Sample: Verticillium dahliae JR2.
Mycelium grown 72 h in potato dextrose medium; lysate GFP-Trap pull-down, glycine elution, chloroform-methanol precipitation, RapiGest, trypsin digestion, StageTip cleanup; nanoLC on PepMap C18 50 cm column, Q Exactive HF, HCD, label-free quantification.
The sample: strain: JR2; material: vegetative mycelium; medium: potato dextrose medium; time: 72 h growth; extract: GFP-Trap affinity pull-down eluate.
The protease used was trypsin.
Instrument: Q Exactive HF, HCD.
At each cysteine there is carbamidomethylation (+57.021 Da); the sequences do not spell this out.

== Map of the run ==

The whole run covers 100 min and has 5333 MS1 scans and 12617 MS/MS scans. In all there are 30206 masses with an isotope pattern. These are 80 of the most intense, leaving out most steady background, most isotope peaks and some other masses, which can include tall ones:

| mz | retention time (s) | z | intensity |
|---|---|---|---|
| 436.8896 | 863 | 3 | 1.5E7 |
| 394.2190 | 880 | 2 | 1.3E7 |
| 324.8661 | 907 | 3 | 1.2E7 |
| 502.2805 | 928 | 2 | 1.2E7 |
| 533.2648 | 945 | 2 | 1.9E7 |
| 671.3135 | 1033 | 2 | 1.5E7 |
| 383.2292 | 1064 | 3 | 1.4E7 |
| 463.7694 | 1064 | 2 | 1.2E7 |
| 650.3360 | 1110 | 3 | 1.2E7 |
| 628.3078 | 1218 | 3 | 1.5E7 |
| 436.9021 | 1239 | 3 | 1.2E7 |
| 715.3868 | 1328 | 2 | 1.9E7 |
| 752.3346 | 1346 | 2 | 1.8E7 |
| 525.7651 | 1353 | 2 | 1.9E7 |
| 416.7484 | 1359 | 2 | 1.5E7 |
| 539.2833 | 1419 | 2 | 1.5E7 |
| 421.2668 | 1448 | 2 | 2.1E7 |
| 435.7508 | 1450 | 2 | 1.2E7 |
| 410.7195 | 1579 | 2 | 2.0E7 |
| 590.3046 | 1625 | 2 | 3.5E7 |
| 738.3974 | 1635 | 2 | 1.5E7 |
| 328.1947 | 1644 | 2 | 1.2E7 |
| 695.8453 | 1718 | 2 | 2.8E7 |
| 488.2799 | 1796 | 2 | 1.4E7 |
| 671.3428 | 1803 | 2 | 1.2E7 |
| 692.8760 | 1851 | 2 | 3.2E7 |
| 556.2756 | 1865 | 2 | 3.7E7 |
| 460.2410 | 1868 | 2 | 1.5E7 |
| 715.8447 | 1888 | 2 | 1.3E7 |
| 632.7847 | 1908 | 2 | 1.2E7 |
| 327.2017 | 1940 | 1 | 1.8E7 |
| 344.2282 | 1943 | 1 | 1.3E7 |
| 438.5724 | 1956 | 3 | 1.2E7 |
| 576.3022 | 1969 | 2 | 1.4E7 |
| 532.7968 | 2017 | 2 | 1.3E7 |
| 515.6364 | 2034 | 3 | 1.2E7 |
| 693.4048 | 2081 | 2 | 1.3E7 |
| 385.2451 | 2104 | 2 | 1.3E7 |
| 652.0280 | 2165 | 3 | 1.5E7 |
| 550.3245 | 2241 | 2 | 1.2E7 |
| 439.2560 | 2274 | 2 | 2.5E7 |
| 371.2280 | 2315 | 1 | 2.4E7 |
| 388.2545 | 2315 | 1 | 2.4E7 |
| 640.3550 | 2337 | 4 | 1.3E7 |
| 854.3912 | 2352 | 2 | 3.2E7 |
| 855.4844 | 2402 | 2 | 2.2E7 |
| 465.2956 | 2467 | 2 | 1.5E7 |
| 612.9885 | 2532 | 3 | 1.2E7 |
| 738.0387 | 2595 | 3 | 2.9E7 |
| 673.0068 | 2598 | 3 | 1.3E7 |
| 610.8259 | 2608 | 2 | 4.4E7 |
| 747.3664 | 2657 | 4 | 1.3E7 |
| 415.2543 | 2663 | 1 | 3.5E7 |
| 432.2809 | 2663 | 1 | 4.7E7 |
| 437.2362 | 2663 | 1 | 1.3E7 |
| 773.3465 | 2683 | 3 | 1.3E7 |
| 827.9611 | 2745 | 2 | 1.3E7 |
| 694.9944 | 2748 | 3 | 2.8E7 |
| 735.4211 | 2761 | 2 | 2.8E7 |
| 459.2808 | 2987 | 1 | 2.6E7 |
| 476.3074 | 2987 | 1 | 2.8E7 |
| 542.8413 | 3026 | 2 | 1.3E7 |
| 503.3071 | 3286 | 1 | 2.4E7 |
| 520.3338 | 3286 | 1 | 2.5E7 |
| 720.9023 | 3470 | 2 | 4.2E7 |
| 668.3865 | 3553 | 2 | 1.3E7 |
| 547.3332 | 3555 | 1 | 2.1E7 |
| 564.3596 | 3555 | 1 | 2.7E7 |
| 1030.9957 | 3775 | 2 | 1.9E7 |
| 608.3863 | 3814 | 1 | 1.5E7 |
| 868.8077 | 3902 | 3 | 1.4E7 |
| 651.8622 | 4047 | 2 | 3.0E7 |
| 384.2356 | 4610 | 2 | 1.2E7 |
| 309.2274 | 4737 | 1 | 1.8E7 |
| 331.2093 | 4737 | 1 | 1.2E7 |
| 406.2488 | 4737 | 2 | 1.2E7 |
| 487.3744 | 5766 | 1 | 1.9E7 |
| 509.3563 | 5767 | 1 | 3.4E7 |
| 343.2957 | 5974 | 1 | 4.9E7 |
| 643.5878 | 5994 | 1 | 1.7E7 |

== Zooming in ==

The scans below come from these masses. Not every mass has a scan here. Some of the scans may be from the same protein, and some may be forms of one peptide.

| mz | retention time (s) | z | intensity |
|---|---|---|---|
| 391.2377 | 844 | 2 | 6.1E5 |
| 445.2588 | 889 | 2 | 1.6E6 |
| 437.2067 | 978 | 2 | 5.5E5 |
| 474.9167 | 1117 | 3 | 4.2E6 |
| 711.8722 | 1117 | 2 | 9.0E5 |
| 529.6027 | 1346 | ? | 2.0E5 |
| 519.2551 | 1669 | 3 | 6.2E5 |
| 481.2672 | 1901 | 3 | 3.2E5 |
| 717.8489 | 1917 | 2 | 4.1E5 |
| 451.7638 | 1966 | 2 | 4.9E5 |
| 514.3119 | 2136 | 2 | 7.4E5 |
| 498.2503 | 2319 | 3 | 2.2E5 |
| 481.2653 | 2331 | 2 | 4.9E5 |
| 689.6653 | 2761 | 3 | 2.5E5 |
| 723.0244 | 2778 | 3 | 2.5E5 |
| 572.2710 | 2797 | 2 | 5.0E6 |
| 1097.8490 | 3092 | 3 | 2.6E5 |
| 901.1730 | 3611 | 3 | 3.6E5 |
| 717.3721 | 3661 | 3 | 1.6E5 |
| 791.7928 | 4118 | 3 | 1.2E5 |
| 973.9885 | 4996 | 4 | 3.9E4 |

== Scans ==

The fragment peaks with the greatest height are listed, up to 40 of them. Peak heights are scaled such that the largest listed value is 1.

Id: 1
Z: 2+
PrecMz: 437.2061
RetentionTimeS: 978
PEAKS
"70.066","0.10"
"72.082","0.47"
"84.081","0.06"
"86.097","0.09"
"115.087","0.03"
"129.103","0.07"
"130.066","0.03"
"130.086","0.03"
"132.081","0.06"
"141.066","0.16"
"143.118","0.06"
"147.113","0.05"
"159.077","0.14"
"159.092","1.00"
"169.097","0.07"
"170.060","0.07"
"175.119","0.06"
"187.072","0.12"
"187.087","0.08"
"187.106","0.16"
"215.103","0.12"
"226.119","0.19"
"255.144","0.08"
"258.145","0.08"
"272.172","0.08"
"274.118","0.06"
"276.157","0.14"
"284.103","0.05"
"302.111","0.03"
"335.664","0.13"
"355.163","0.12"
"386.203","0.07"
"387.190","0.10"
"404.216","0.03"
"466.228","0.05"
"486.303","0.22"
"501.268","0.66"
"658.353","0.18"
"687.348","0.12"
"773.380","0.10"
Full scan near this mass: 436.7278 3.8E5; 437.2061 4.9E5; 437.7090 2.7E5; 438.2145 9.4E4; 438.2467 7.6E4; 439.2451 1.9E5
Interpretation: ADWPQEK
Confidence: 0.90
Source protein: Ketol-acid reductoisomerase, mitochondrial (BJF96_g7234, A0A2J8BXJ1)
Fragment assignments:
y1 +K 147.113
y2 +E 276.157
y3 +Q 404.216
y4 +P 501.268
y5 +W 687.348
b2 +AD 187.072
y1-H2O 129.103
y1-NH3 130.086
y2-H2O 258.145
y3-H2O 386.203
y3-NH3 387.190
y5-NH3++ 335.664
a2 159.077
internal-PQ 226.119
internal-PQE 355.163
imm P 70.066
imm K-NH3 84.081
imm W 159.092

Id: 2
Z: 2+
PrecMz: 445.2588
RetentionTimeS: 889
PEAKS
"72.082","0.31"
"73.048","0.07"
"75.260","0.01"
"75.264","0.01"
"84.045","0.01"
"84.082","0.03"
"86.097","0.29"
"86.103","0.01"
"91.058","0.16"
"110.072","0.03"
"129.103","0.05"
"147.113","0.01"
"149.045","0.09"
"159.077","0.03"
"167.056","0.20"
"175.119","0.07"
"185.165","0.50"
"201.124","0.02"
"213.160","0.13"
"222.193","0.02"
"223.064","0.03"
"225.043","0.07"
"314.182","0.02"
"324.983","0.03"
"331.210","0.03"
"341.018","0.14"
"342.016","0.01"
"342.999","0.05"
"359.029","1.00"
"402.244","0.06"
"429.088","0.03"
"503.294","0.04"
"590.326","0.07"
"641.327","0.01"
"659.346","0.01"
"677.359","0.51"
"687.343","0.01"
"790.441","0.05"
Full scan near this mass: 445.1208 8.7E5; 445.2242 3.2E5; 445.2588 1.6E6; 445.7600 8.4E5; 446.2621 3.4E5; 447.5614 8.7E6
Interpretation: VLSSTAGVR
Confidence: 0.99
Source protein: Aldo-keto reductase ausK (BJF96_g7746, A0A2J8ES32)
Fragment assignments:
y1 +R 175.119
y3 +GV 331.210
y4 +A 402.244
y5 +T 503.294
y6 +S 590.326
y7 +S 677.359
y8 +L 790.441
b2 +VL 213.160
y3-NH3 314.182
y7-H2O 659.346
a2 185.165
internal-LS 201.124
imm V 72.082
imm L/I 86.097

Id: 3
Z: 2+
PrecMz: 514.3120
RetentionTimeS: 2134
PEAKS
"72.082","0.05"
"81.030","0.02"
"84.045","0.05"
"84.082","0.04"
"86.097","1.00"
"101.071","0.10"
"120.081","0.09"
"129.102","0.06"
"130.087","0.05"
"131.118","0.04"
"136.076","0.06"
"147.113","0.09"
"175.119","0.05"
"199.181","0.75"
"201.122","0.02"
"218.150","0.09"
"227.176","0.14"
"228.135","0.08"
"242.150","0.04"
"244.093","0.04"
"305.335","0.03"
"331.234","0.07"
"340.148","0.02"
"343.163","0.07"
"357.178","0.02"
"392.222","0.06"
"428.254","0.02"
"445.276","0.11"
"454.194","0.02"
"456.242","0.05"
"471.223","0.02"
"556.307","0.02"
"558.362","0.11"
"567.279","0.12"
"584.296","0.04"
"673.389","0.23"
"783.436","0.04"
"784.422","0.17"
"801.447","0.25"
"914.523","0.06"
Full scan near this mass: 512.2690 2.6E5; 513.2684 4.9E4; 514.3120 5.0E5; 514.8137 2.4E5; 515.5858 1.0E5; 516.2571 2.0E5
Interpretation: LLQDLNLAK
Confidence: 0.99
Source protein: hydroxyacylglutathione hydrolase (VDGE_01443, A0A444RV50)
Fragment assignments:
y1 +K 147.113
y2 +A 218.150
y3 +L 331.234
y4 +N 445.276
y5 +L 558.362
y6 +D 673.389
y7 +Q 801.447
y8 +L 914.523
b2 +LL 227.176
y1-H2O 129.102
y1-NH3 130.087
y2-NH3 201.122
y4-NH3 428.254
y7-H2O 783.436
y7-NH3 784.422
y7-H2O++ 392.222
a2 199.181
internal-LN 228.135
internal-LQ 242.150
internal-QD 244.093
internal-DLN 343.163
internal-LQD 357.178
internal-DLNL 456.242
internal-QDLN 471.223
imm Q-NH3 84.045
imm K-NH3 84.082
imm L/I 86.097
imm Q 101.071

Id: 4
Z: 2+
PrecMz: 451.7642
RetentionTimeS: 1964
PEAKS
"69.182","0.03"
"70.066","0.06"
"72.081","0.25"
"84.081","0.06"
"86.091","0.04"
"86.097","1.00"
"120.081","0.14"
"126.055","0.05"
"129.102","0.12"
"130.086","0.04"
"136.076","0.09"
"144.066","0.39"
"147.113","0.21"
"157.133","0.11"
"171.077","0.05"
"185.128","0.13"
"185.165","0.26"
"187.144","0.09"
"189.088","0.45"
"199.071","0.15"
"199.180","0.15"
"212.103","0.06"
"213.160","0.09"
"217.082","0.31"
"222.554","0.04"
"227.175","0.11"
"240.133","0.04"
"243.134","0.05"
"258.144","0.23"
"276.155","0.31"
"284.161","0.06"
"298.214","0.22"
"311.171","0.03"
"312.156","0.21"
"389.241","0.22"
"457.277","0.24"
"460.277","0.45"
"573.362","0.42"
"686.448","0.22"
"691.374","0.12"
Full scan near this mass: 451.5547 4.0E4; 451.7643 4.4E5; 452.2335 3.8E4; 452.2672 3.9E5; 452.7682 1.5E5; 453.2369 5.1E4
Interpretation: DTLIAIEK
Confidence: 0.99
Source protein: leucine--tRNA ligase (BJF96_g3964, A0AA44WJM5)
Fragment assignments:
y1 +K 147.113
y2 +E 276.155
y3 +I 389.241
y4 +A 460.277
y5 +I 573.362
y6 +L 686.448
b2 +DT 217.082
y1-H2O 129.102
y1-NH3 130.086
y2-H2O 258.144
b2-H2O 199.071
b3-H2O 312.156
a2 189.088
internal-IA-CO 157.133
internal-IA 185.128
internal-LI-CO 199.180
internal-LI 227.175
internal-IE 243.134
internal-LIA 298.214
imm K-NH3 84.081
imm L/I 86.097

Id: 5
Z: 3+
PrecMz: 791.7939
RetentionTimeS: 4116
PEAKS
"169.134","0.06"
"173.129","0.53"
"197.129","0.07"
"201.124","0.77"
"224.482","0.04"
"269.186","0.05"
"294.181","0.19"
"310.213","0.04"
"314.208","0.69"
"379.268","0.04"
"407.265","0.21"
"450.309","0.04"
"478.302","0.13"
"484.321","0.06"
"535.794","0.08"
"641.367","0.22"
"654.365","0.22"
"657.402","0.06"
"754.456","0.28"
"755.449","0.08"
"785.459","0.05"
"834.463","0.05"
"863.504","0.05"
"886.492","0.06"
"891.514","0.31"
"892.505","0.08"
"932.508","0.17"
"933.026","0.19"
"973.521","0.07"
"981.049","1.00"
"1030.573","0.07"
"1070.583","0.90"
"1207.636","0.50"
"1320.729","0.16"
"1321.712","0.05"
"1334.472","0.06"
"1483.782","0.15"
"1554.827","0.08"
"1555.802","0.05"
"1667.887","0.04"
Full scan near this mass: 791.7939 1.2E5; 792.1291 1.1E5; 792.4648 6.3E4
Interpretation: SLIVPPVLAYIHPSTETAPLVR
Confidence: 0.99
Source protein: Translation initiation factor eIF2B subunit gamma (BJF96_g3909, A0AA44WJI6)
Fragment assignments:
y4 484.321
y7 +ETA 785.459
y8 +T 886.492
y9 +S 973.521
y10 +P 1070.583
y10++ 535.794
y11 +H 1207.636
y12 +I 1320.729
y13 +Y 1483.782
y14 +A 1554.827
y15 +L 1667.887
y15++ 834.463
y17++ +PV 932.508
y18++ +P 981.049
y19++ +V 1030.573
b2 +SL 201.124
b3 +I 314.208
a2 173.129
internal-VP-CO 169.134
internal-VP 197.129
internal-VPP 294.181
internal-IVP 310.213
internal-IVPP 407.265
internal-PPVLA 478.302
internal-PPVLAY 641.367

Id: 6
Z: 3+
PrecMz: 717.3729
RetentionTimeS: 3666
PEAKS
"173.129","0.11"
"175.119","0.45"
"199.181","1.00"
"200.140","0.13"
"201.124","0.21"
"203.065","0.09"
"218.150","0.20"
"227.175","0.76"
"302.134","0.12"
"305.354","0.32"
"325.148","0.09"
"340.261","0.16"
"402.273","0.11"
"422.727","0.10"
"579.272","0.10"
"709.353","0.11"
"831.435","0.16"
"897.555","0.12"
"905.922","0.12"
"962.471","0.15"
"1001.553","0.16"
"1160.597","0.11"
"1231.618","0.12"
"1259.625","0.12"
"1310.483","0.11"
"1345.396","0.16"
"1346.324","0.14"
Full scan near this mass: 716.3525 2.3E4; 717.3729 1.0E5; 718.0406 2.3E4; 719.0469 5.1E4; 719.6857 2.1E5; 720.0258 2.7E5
Interpretation: none found

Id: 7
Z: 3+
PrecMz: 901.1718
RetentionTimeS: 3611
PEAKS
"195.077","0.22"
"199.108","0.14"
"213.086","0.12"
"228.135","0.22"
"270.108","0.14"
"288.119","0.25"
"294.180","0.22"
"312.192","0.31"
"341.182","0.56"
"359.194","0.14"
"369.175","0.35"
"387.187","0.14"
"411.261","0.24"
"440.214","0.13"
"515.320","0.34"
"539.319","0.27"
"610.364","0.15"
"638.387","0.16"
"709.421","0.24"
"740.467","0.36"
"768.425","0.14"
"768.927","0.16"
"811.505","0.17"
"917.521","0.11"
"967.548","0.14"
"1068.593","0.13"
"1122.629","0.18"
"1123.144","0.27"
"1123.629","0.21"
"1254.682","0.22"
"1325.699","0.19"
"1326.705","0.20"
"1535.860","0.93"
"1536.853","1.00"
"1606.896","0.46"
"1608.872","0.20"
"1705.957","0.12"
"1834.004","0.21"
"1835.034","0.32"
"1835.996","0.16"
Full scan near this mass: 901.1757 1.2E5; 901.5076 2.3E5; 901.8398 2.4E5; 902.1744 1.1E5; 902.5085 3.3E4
Interpretation: ETGVAPTLVGAVAPIAWEQAPKPISKA
Confidence: 0.99
Source protein: Aldo-keto reductase ausK (BJF96_g7746, A0A2J8ES32)
Fragment assignments:
y5 515.320
y7 +PK 740.467
y8 +A 811.505
y10 +EQ 1068.593
y11 +W 1254.682
y12 +A 1325.699
y14 +PI 1535.860
y14++ 768.425
y15 +A 1606.896
y16 +V 1705.957
y18 +GA 1834.004
y18++ 917.521
y22++ 1122.629
b3 +ETG 288.119
b4 +V 387.187
b2-H2O 213.086
b3-H2O 270.108
b4-H2O 369.175
b5-H2O 440.214
a4 359.194
internal-PT 199.108
internal-GVA 228.135
internal-PTL-H2O 294.180
internal-PTL 312.192
internal-PTLV 411.261
internal-PTLVGA 539.319
y14++ isotope 768.927
y12 isotope 1326.705
y14 isotope 1536.853

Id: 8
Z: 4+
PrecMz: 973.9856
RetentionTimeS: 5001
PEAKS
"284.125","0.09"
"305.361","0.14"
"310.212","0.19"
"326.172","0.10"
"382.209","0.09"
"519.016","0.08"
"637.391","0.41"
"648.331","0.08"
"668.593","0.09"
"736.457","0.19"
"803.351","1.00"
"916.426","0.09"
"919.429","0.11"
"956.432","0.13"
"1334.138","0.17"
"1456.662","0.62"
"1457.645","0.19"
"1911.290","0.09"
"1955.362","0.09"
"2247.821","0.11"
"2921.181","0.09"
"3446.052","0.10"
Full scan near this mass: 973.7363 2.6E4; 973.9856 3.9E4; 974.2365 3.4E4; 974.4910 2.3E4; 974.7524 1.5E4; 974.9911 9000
Interpretation: IDVPVIVPDEAFPLDAYLSPGVQPGEEQLPEDAESR selected as M+1
Confidence: 0.60
Source protein: Ubiquitin carboxyl-terminal hydrolase (BJF96_g969, A0A2J8DHF7), if the peptide is right
Fragment assignments:
y7 803.351
y8 +L 916.426
y13 1456.662
y17++ 919.429
b6 637.391
b7 +V 736.457
internal-PGE 284.125
internal-PVI 310.212
internal-PLD 326.172
internal-PGVQ 382.209

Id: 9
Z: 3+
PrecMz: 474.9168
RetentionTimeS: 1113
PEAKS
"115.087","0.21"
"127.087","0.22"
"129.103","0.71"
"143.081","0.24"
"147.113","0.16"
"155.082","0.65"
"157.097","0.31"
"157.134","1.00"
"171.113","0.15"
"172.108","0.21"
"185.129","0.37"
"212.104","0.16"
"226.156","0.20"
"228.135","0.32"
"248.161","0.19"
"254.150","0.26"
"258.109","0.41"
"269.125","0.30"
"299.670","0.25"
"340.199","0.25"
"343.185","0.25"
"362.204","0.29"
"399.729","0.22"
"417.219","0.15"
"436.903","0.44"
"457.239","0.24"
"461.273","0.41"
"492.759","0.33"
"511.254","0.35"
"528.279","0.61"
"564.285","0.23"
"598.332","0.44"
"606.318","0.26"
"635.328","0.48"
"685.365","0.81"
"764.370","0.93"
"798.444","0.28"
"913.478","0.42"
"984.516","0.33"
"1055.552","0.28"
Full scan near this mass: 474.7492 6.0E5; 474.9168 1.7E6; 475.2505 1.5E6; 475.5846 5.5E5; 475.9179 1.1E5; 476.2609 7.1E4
Interpretation: GGPGVAADISHVNTK
Confidence: 0.99
Source protein: Malate dehydrogenase (BJF96_g5591, A0A2J8CJ05)
Fragment assignments:
y1 +K 147.113
y2 +T 248.161
y3 +N 362.204
y4 +V 461.273
y5 +H 598.332
y5++ 299.670
y6 +S 685.365
y6++ 343.185
y7 +I 798.444
y7++ 399.729
y8 +D 913.478
y8++ 457.239
y9 +A 984.516
y9++ 492.759
y10 +A 1055.552
y10++ 528.279
y12++ +GV 606.318
y13+++ +P 436.903
b3 +GGP 212.104
b4 +G 269.125
y1-H2O 129.103
internal-AA-CO 115.087
internal-GP-CO 127.087
internal-AA 143.081
internal-GP 155.082
internal-GV 157.097
internal-VA 171.113
internal-GVA 228.135
internal-PGV 254.150
internal-AAD 258.109
internal-PGVAAD 511.254

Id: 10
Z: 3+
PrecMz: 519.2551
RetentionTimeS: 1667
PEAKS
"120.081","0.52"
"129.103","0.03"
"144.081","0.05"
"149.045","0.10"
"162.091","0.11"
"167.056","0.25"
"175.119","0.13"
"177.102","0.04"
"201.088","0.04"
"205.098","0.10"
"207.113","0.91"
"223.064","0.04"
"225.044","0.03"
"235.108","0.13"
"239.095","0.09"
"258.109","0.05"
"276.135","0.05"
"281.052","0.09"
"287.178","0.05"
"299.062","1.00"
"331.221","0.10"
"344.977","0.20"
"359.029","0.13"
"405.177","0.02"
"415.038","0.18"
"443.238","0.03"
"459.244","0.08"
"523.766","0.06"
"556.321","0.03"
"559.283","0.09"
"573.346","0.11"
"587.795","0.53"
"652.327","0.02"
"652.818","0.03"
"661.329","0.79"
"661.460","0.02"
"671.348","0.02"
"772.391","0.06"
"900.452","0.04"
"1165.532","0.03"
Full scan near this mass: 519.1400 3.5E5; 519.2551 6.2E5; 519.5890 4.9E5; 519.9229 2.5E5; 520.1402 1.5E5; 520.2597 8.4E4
Interpretation: SFFGAEQTDIERR
Confidence: 0.99
Source protein: Aldo-keto reductase ausK (BJF96_g7746, A0A2J8ES32)
Fragment assignments:
y1 +R 175.119
y2 +R 331.221
y4 +IE 573.346
y4++ 287.178
y7++ +QTD 459.244
y8++ +E 523.766
y9++ +A 559.283
y10++ +G 587.795
y11++ +F 661.329
b2 +SF 235.108
y3-NH3 443.238
y4-NH3 556.321
y5-NH3 671.348
y6-NH3 772.391
y7-NH3 900.452
y11-H2O++ 652.327
y11-NH3++ 652.818
a2 207.113
internal-FG-CO 177.102
internal-AE 201.088
internal-FG 205.098
internal-EQ 258.109
internal-FGA 276.135
internal-FGAE 405.177
imm F 120.081

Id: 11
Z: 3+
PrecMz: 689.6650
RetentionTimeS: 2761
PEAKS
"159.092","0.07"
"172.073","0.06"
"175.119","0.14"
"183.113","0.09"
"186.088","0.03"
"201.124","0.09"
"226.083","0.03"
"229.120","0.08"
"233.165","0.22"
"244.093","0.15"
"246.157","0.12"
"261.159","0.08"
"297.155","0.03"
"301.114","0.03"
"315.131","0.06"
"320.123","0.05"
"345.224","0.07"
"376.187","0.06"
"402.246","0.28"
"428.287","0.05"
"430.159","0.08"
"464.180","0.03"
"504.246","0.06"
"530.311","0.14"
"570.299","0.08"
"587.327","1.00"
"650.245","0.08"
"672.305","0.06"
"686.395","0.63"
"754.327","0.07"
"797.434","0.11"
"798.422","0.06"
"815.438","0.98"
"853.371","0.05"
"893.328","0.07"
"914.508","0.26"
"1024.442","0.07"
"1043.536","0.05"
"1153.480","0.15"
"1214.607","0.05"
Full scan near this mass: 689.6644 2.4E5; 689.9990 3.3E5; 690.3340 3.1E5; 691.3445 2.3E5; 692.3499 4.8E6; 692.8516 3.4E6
Interpretation: LFDGAADYGNEVEVGQGVAR
Confidence: 0.99
Source protein: NADP-dependent oxidoreductase domain-containing protein (BJF96_g1088, A0A2J8CTC6)
Fragment assignments:
y1 +R 175.119
y2 +A 246.157
y3 +V 345.224
y4 +G 402.246
y5 +Q 530.311
y6 +G 587.327
y7 +V 686.395
y8 +E 815.438
y9 +V 914.508
y10 +E 1043.536
y12 +GN 1214.607
b2 +LF 261.159
b3 +D 376.187
b5 +GA 504.246
b8 +ADY 853.371
b10 +GN 1024.442
b11 +E 1153.480
y6-NH3 570.299
y8-H2O 797.434
y8-NH3 798.422
b7-H2O 672.305
a2 233.165
internal-GN 172.073
internal-GQ 186.088
internal-EV-CO 201.124
internal-NE-H2O 226.083
internal-EV 229.120
internal-NE 244.093
internal-GNE 301.114
internal-DGAA 315.131
internal-FDG 320.123
internal-YGNE 464.180

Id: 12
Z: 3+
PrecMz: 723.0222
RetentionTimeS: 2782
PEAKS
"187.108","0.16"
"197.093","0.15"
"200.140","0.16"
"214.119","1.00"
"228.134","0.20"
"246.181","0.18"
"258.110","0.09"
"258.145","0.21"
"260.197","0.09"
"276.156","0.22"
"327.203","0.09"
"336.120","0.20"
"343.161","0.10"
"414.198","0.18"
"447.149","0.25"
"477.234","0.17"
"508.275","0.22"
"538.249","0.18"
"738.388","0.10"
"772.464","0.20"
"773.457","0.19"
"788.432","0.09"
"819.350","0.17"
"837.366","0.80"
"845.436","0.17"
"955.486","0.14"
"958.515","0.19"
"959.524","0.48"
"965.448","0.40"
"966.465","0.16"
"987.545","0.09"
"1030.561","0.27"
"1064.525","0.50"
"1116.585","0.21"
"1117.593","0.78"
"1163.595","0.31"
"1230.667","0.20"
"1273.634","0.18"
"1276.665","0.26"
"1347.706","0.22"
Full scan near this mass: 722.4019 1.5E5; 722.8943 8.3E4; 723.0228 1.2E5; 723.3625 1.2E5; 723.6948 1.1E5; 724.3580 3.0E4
Interpretation: GAEGYDVQALVVKPSDFDEK
Confidence: 0.99
Source protein: Dipeptidyl-peptidase V (BJF96_g4784, A0AA44WI69)
Fragment assignments:
y2 +EK 276.156
y4 +FD 538.249
y7 +PSD 837.366
y8 +K 965.448
y9 +V 1064.525
y10 +V 1163.595
y11 +L 1276.665
y12 +A 1347.706
y13++ +Q 738.388
y15++ +DV 845.436
y17++ +GY 955.486
b3 +GAE 258.110
y2-H2O 258.145
y7-H2O 819.350
internal-GYD 336.120
internal-DVQ 343.161
internal-DVQA 414.198

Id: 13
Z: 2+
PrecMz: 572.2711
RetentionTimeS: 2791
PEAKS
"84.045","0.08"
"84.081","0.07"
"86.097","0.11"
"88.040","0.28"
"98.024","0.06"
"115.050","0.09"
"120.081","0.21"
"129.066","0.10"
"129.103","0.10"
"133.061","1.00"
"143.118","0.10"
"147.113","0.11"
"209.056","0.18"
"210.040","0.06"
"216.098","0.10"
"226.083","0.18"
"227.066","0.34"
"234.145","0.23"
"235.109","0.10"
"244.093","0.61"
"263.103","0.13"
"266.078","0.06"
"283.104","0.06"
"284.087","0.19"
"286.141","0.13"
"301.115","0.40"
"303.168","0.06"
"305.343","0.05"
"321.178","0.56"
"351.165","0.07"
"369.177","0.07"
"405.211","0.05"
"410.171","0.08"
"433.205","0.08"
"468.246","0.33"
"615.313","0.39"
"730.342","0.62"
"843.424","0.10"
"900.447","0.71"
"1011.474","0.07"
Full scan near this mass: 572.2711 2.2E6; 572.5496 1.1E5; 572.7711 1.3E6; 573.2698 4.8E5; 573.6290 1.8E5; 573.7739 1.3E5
Interpretation: DQGIDFFSSK
Confidence: 0.99
Source protein: Malate dehydrogenase (BJF96_g5591, A0A2J8CJ05)
Fragment assignments:
y1 +K 147.113
y2 +S 234.145
y3 +S 321.178
y4 +F 468.246
y5 +F 615.313
y6 +D 730.342
y7 +I 843.424
y8 +G 900.447
b2 +DQ 244.093
b3 +G 301.115
y1-H2O 129.103
y3-H2O 303.168
y9-NH3 1011.474
b2-H2O 226.083
b2-NH3 227.066
b3-H2O 283.104
b3-NH3 284.087
a1 88.040
a2 216.098
internal-FS 235.109
internal-DF 263.103
internal-GID 286.141
internal-DFF 410.171
internal-GIDF 433.205
imm Q-NH3 84.045
imm K-NH3 84.081
imm L/I 86.097
imm F 120.081

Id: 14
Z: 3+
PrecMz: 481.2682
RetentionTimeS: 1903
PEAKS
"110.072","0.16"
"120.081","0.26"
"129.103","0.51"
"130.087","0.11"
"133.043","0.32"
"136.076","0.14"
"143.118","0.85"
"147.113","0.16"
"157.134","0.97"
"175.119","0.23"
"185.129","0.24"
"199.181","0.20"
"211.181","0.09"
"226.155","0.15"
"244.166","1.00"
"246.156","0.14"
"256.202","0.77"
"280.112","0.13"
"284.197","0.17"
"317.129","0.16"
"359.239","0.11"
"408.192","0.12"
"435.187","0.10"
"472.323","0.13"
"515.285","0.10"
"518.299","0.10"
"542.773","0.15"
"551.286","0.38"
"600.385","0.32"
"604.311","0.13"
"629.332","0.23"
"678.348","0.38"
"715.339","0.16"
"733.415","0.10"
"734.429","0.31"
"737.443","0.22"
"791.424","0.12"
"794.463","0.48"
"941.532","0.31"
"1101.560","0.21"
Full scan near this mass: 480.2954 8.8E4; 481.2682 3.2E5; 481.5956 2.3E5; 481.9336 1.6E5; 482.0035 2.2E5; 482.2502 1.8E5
Interpretation: AIGVCFGHQIIAR
Confidence: 0.90
Source protein: Glutamine amidotransferase domain-containing protein (BJF96_g8349, A0AA44WCG6)
Fragment assignments:
y1 +R 175.119
y2 +A 246.156
y3 +I 359.239
y4 +I 472.323
y5 +Q 600.385
y6 +H 737.443
y7 +G 794.463
y8 +F 941.532
y9 +C 1101.560
y9++ 551.286
y11++ +GV 629.332
b2 +AI 185.129
y9-NH3++ 542.773
a2 157.134
internal-GVC 317.129
imm H 110.072
imm F 120.081
imm C(cam) 133.043

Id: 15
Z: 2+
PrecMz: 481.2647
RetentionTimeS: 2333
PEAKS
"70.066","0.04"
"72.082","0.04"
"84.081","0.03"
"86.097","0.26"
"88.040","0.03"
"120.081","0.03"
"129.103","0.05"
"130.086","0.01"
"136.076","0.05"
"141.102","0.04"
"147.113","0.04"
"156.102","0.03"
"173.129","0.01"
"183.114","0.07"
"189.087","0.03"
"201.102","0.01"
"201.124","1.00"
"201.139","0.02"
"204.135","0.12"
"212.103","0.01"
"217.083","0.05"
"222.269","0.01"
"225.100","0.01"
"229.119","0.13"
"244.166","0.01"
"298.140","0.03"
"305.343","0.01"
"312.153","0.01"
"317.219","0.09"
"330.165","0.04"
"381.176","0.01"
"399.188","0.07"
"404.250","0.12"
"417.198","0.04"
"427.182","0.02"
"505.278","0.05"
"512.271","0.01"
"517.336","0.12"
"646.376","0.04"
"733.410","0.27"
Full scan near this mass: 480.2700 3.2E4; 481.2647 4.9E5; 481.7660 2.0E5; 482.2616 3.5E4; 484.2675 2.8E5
Interpretation: DLSELSLGK
Confidence: 0.99
Source protein: NEDD8-conjugating enzyme UBC12 (BJF96_g7235, A0A2J8BXJ2)
Fragment assignments:
y1 +K 147.113
y2 +G 204.135
y3 +L 317.219
y4 +S 404.250
y5 +L 517.336
y6 +E 646.376
y7 +S 733.410
b2 +DL 229.119
y1-H2O 129.103
y1-NH3 130.086
b3-H2O 298.140
b4-H2O 427.182
a1 88.040
a2 201.124
internal-SE-CO 189.087
internal-SE 217.083
internal-LSE-H2O 312.153
internal-LSE 330.165
internal-SELS 417.198
imm K-NH3 84.081
imm L/I 86.097

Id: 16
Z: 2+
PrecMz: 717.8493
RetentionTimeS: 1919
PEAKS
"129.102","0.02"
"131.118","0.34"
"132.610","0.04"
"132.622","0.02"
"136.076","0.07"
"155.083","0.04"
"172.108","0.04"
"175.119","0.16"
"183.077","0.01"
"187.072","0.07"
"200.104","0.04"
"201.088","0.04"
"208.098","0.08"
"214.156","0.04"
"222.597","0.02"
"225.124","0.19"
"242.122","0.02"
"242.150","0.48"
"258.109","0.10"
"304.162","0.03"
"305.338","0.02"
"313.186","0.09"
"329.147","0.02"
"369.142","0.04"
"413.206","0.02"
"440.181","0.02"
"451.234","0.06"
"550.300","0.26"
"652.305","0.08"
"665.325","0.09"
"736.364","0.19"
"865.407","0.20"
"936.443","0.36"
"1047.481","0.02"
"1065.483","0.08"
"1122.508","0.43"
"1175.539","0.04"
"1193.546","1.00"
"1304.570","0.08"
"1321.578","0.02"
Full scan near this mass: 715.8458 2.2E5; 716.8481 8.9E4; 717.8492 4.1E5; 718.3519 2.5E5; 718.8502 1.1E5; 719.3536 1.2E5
Interpretation: LQAGEAEADVFER
Confidence: 0.99
Source protein: leucine--tRNA ligase (BJF96_g3964, A0AA44WJM5)
Fragment assignments:
y1 +R 175.119
y2 +E 304.162
y3 +F 451.234
y4 +V 550.300
y5 +D 665.325
y6 +A 736.364
y7 +E 865.407
y8 +A 936.443
y9 +E 1065.483
y10 +G 1122.508
y11 +A 1193.546
b2 +LQ 242.150
b3 +A 313.186
y9-H2O 1047.481
y11-H2O 1175.539
y12-NH3 1304.570
y12-H2O++ 652.305
b2-NH3 225.124
a2 214.156
internal-QA-CO 172.108
internal-EA-H2O 183.077
internal-GE 187.072
internal-QA 200.104
internal-EA 201.088
internal-AGE 258.109
internal-AGEA 329.147

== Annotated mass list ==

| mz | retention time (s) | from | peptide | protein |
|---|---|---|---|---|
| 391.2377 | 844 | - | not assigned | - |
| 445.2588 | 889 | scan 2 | VLSSTAGVR | Aldo-keto reductase ausK (A0A2J8ES32) |
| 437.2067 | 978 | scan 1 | ADWPQEK | Ketol-acid reductoisomerase, mitochondrial (A0A2J8BXJ1) |
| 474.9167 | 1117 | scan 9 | GGPGVAADISHVNTK | Malate dehydrogenase (A0A2J8CJ05) |
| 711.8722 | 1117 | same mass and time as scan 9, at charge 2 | GGPGVAADISHVNTK | Malate dehydrogenase (A0A2J8CJ05) |
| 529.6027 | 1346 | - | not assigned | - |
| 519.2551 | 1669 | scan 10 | SFFGAEQTDIERR | Aldo-keto reductase ausK (A0A2J8ES32) |
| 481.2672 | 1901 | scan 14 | AIGVCFGHQIIAR | Glutamine amidotransferase domain-containing protein (A0AA44WCG6) |
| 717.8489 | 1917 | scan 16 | LQAGEAEADVFER | leucine--tRNA ligase (A0AA44WJM5) |
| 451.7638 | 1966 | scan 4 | DTLIAIEK | leucine--tRNA ligase (A0AA44WJM5) |
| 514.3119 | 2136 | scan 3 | LLQDLNLAK | hydroxyacylglutathione hydrolase (A0A444RV50) |
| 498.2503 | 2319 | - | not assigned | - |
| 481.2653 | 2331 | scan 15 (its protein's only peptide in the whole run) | DLSELSLGK | NEDD8-conjugating enzyme UBC12 (A0A2J8BXJ2) (rests on one peptide) |
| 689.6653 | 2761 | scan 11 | LFDGAADYGNEVEVGQGVAR | NADP-dependent oxidoreductase domain-containing protein (A0A2J8CTC6) |
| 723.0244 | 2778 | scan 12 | GAEGYDVQALVVKPSDFDEK | Dipeptidyl-peptidase V (A0AA44WI69) |
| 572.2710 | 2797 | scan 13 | DQGIDFFSSK | Malate dehydrogenase (A0A2J8CJ05) |
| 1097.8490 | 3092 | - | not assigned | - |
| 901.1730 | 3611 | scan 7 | ETGVAPTLVGAVAPIAWEQAPKPISKA | Aldo-keto reductase ausK (A0A2J8ES32) |
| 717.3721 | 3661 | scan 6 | not assigned | - |
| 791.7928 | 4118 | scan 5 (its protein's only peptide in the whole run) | SLIVPPVLAYIHPSTETAPLVR | Translation initiation factor eIF2B subunit gamma (A0AA44WJI6) (rests on one peptide) |
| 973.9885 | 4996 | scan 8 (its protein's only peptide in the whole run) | IDVPVIVPDEAFPLDAYLSPGVQPGEEQLPEDAESR selected as M+1 (uncertain) | Ubiquitin carboxyl-terminal hydrolase (A0A2J8DHF7), if the peptide is right (rests on one peptide) |

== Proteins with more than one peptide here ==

- Scans 2, 7 and 10: 3 peptides of Aldo-keto reductase ausK (BJF96_g7746, A0A2J8ES32). These scans cover residues 20-28, 261-273 and 357-383 of its 383 residues.
- Scans 4 and 16: 2 peptides of leucine--tRNA ligase (BJF96_g3964, A0AA44WJM5). These scans cover residues 28-35 and 1014-1026 of its 1097 residues.
- Scans 9 and 13: 2 peptides of Malate dehydrogenase (BJF96_g5591, A0A2J8CJ05). These scans cover residues 54-68 and 277-286 of its 335 residues.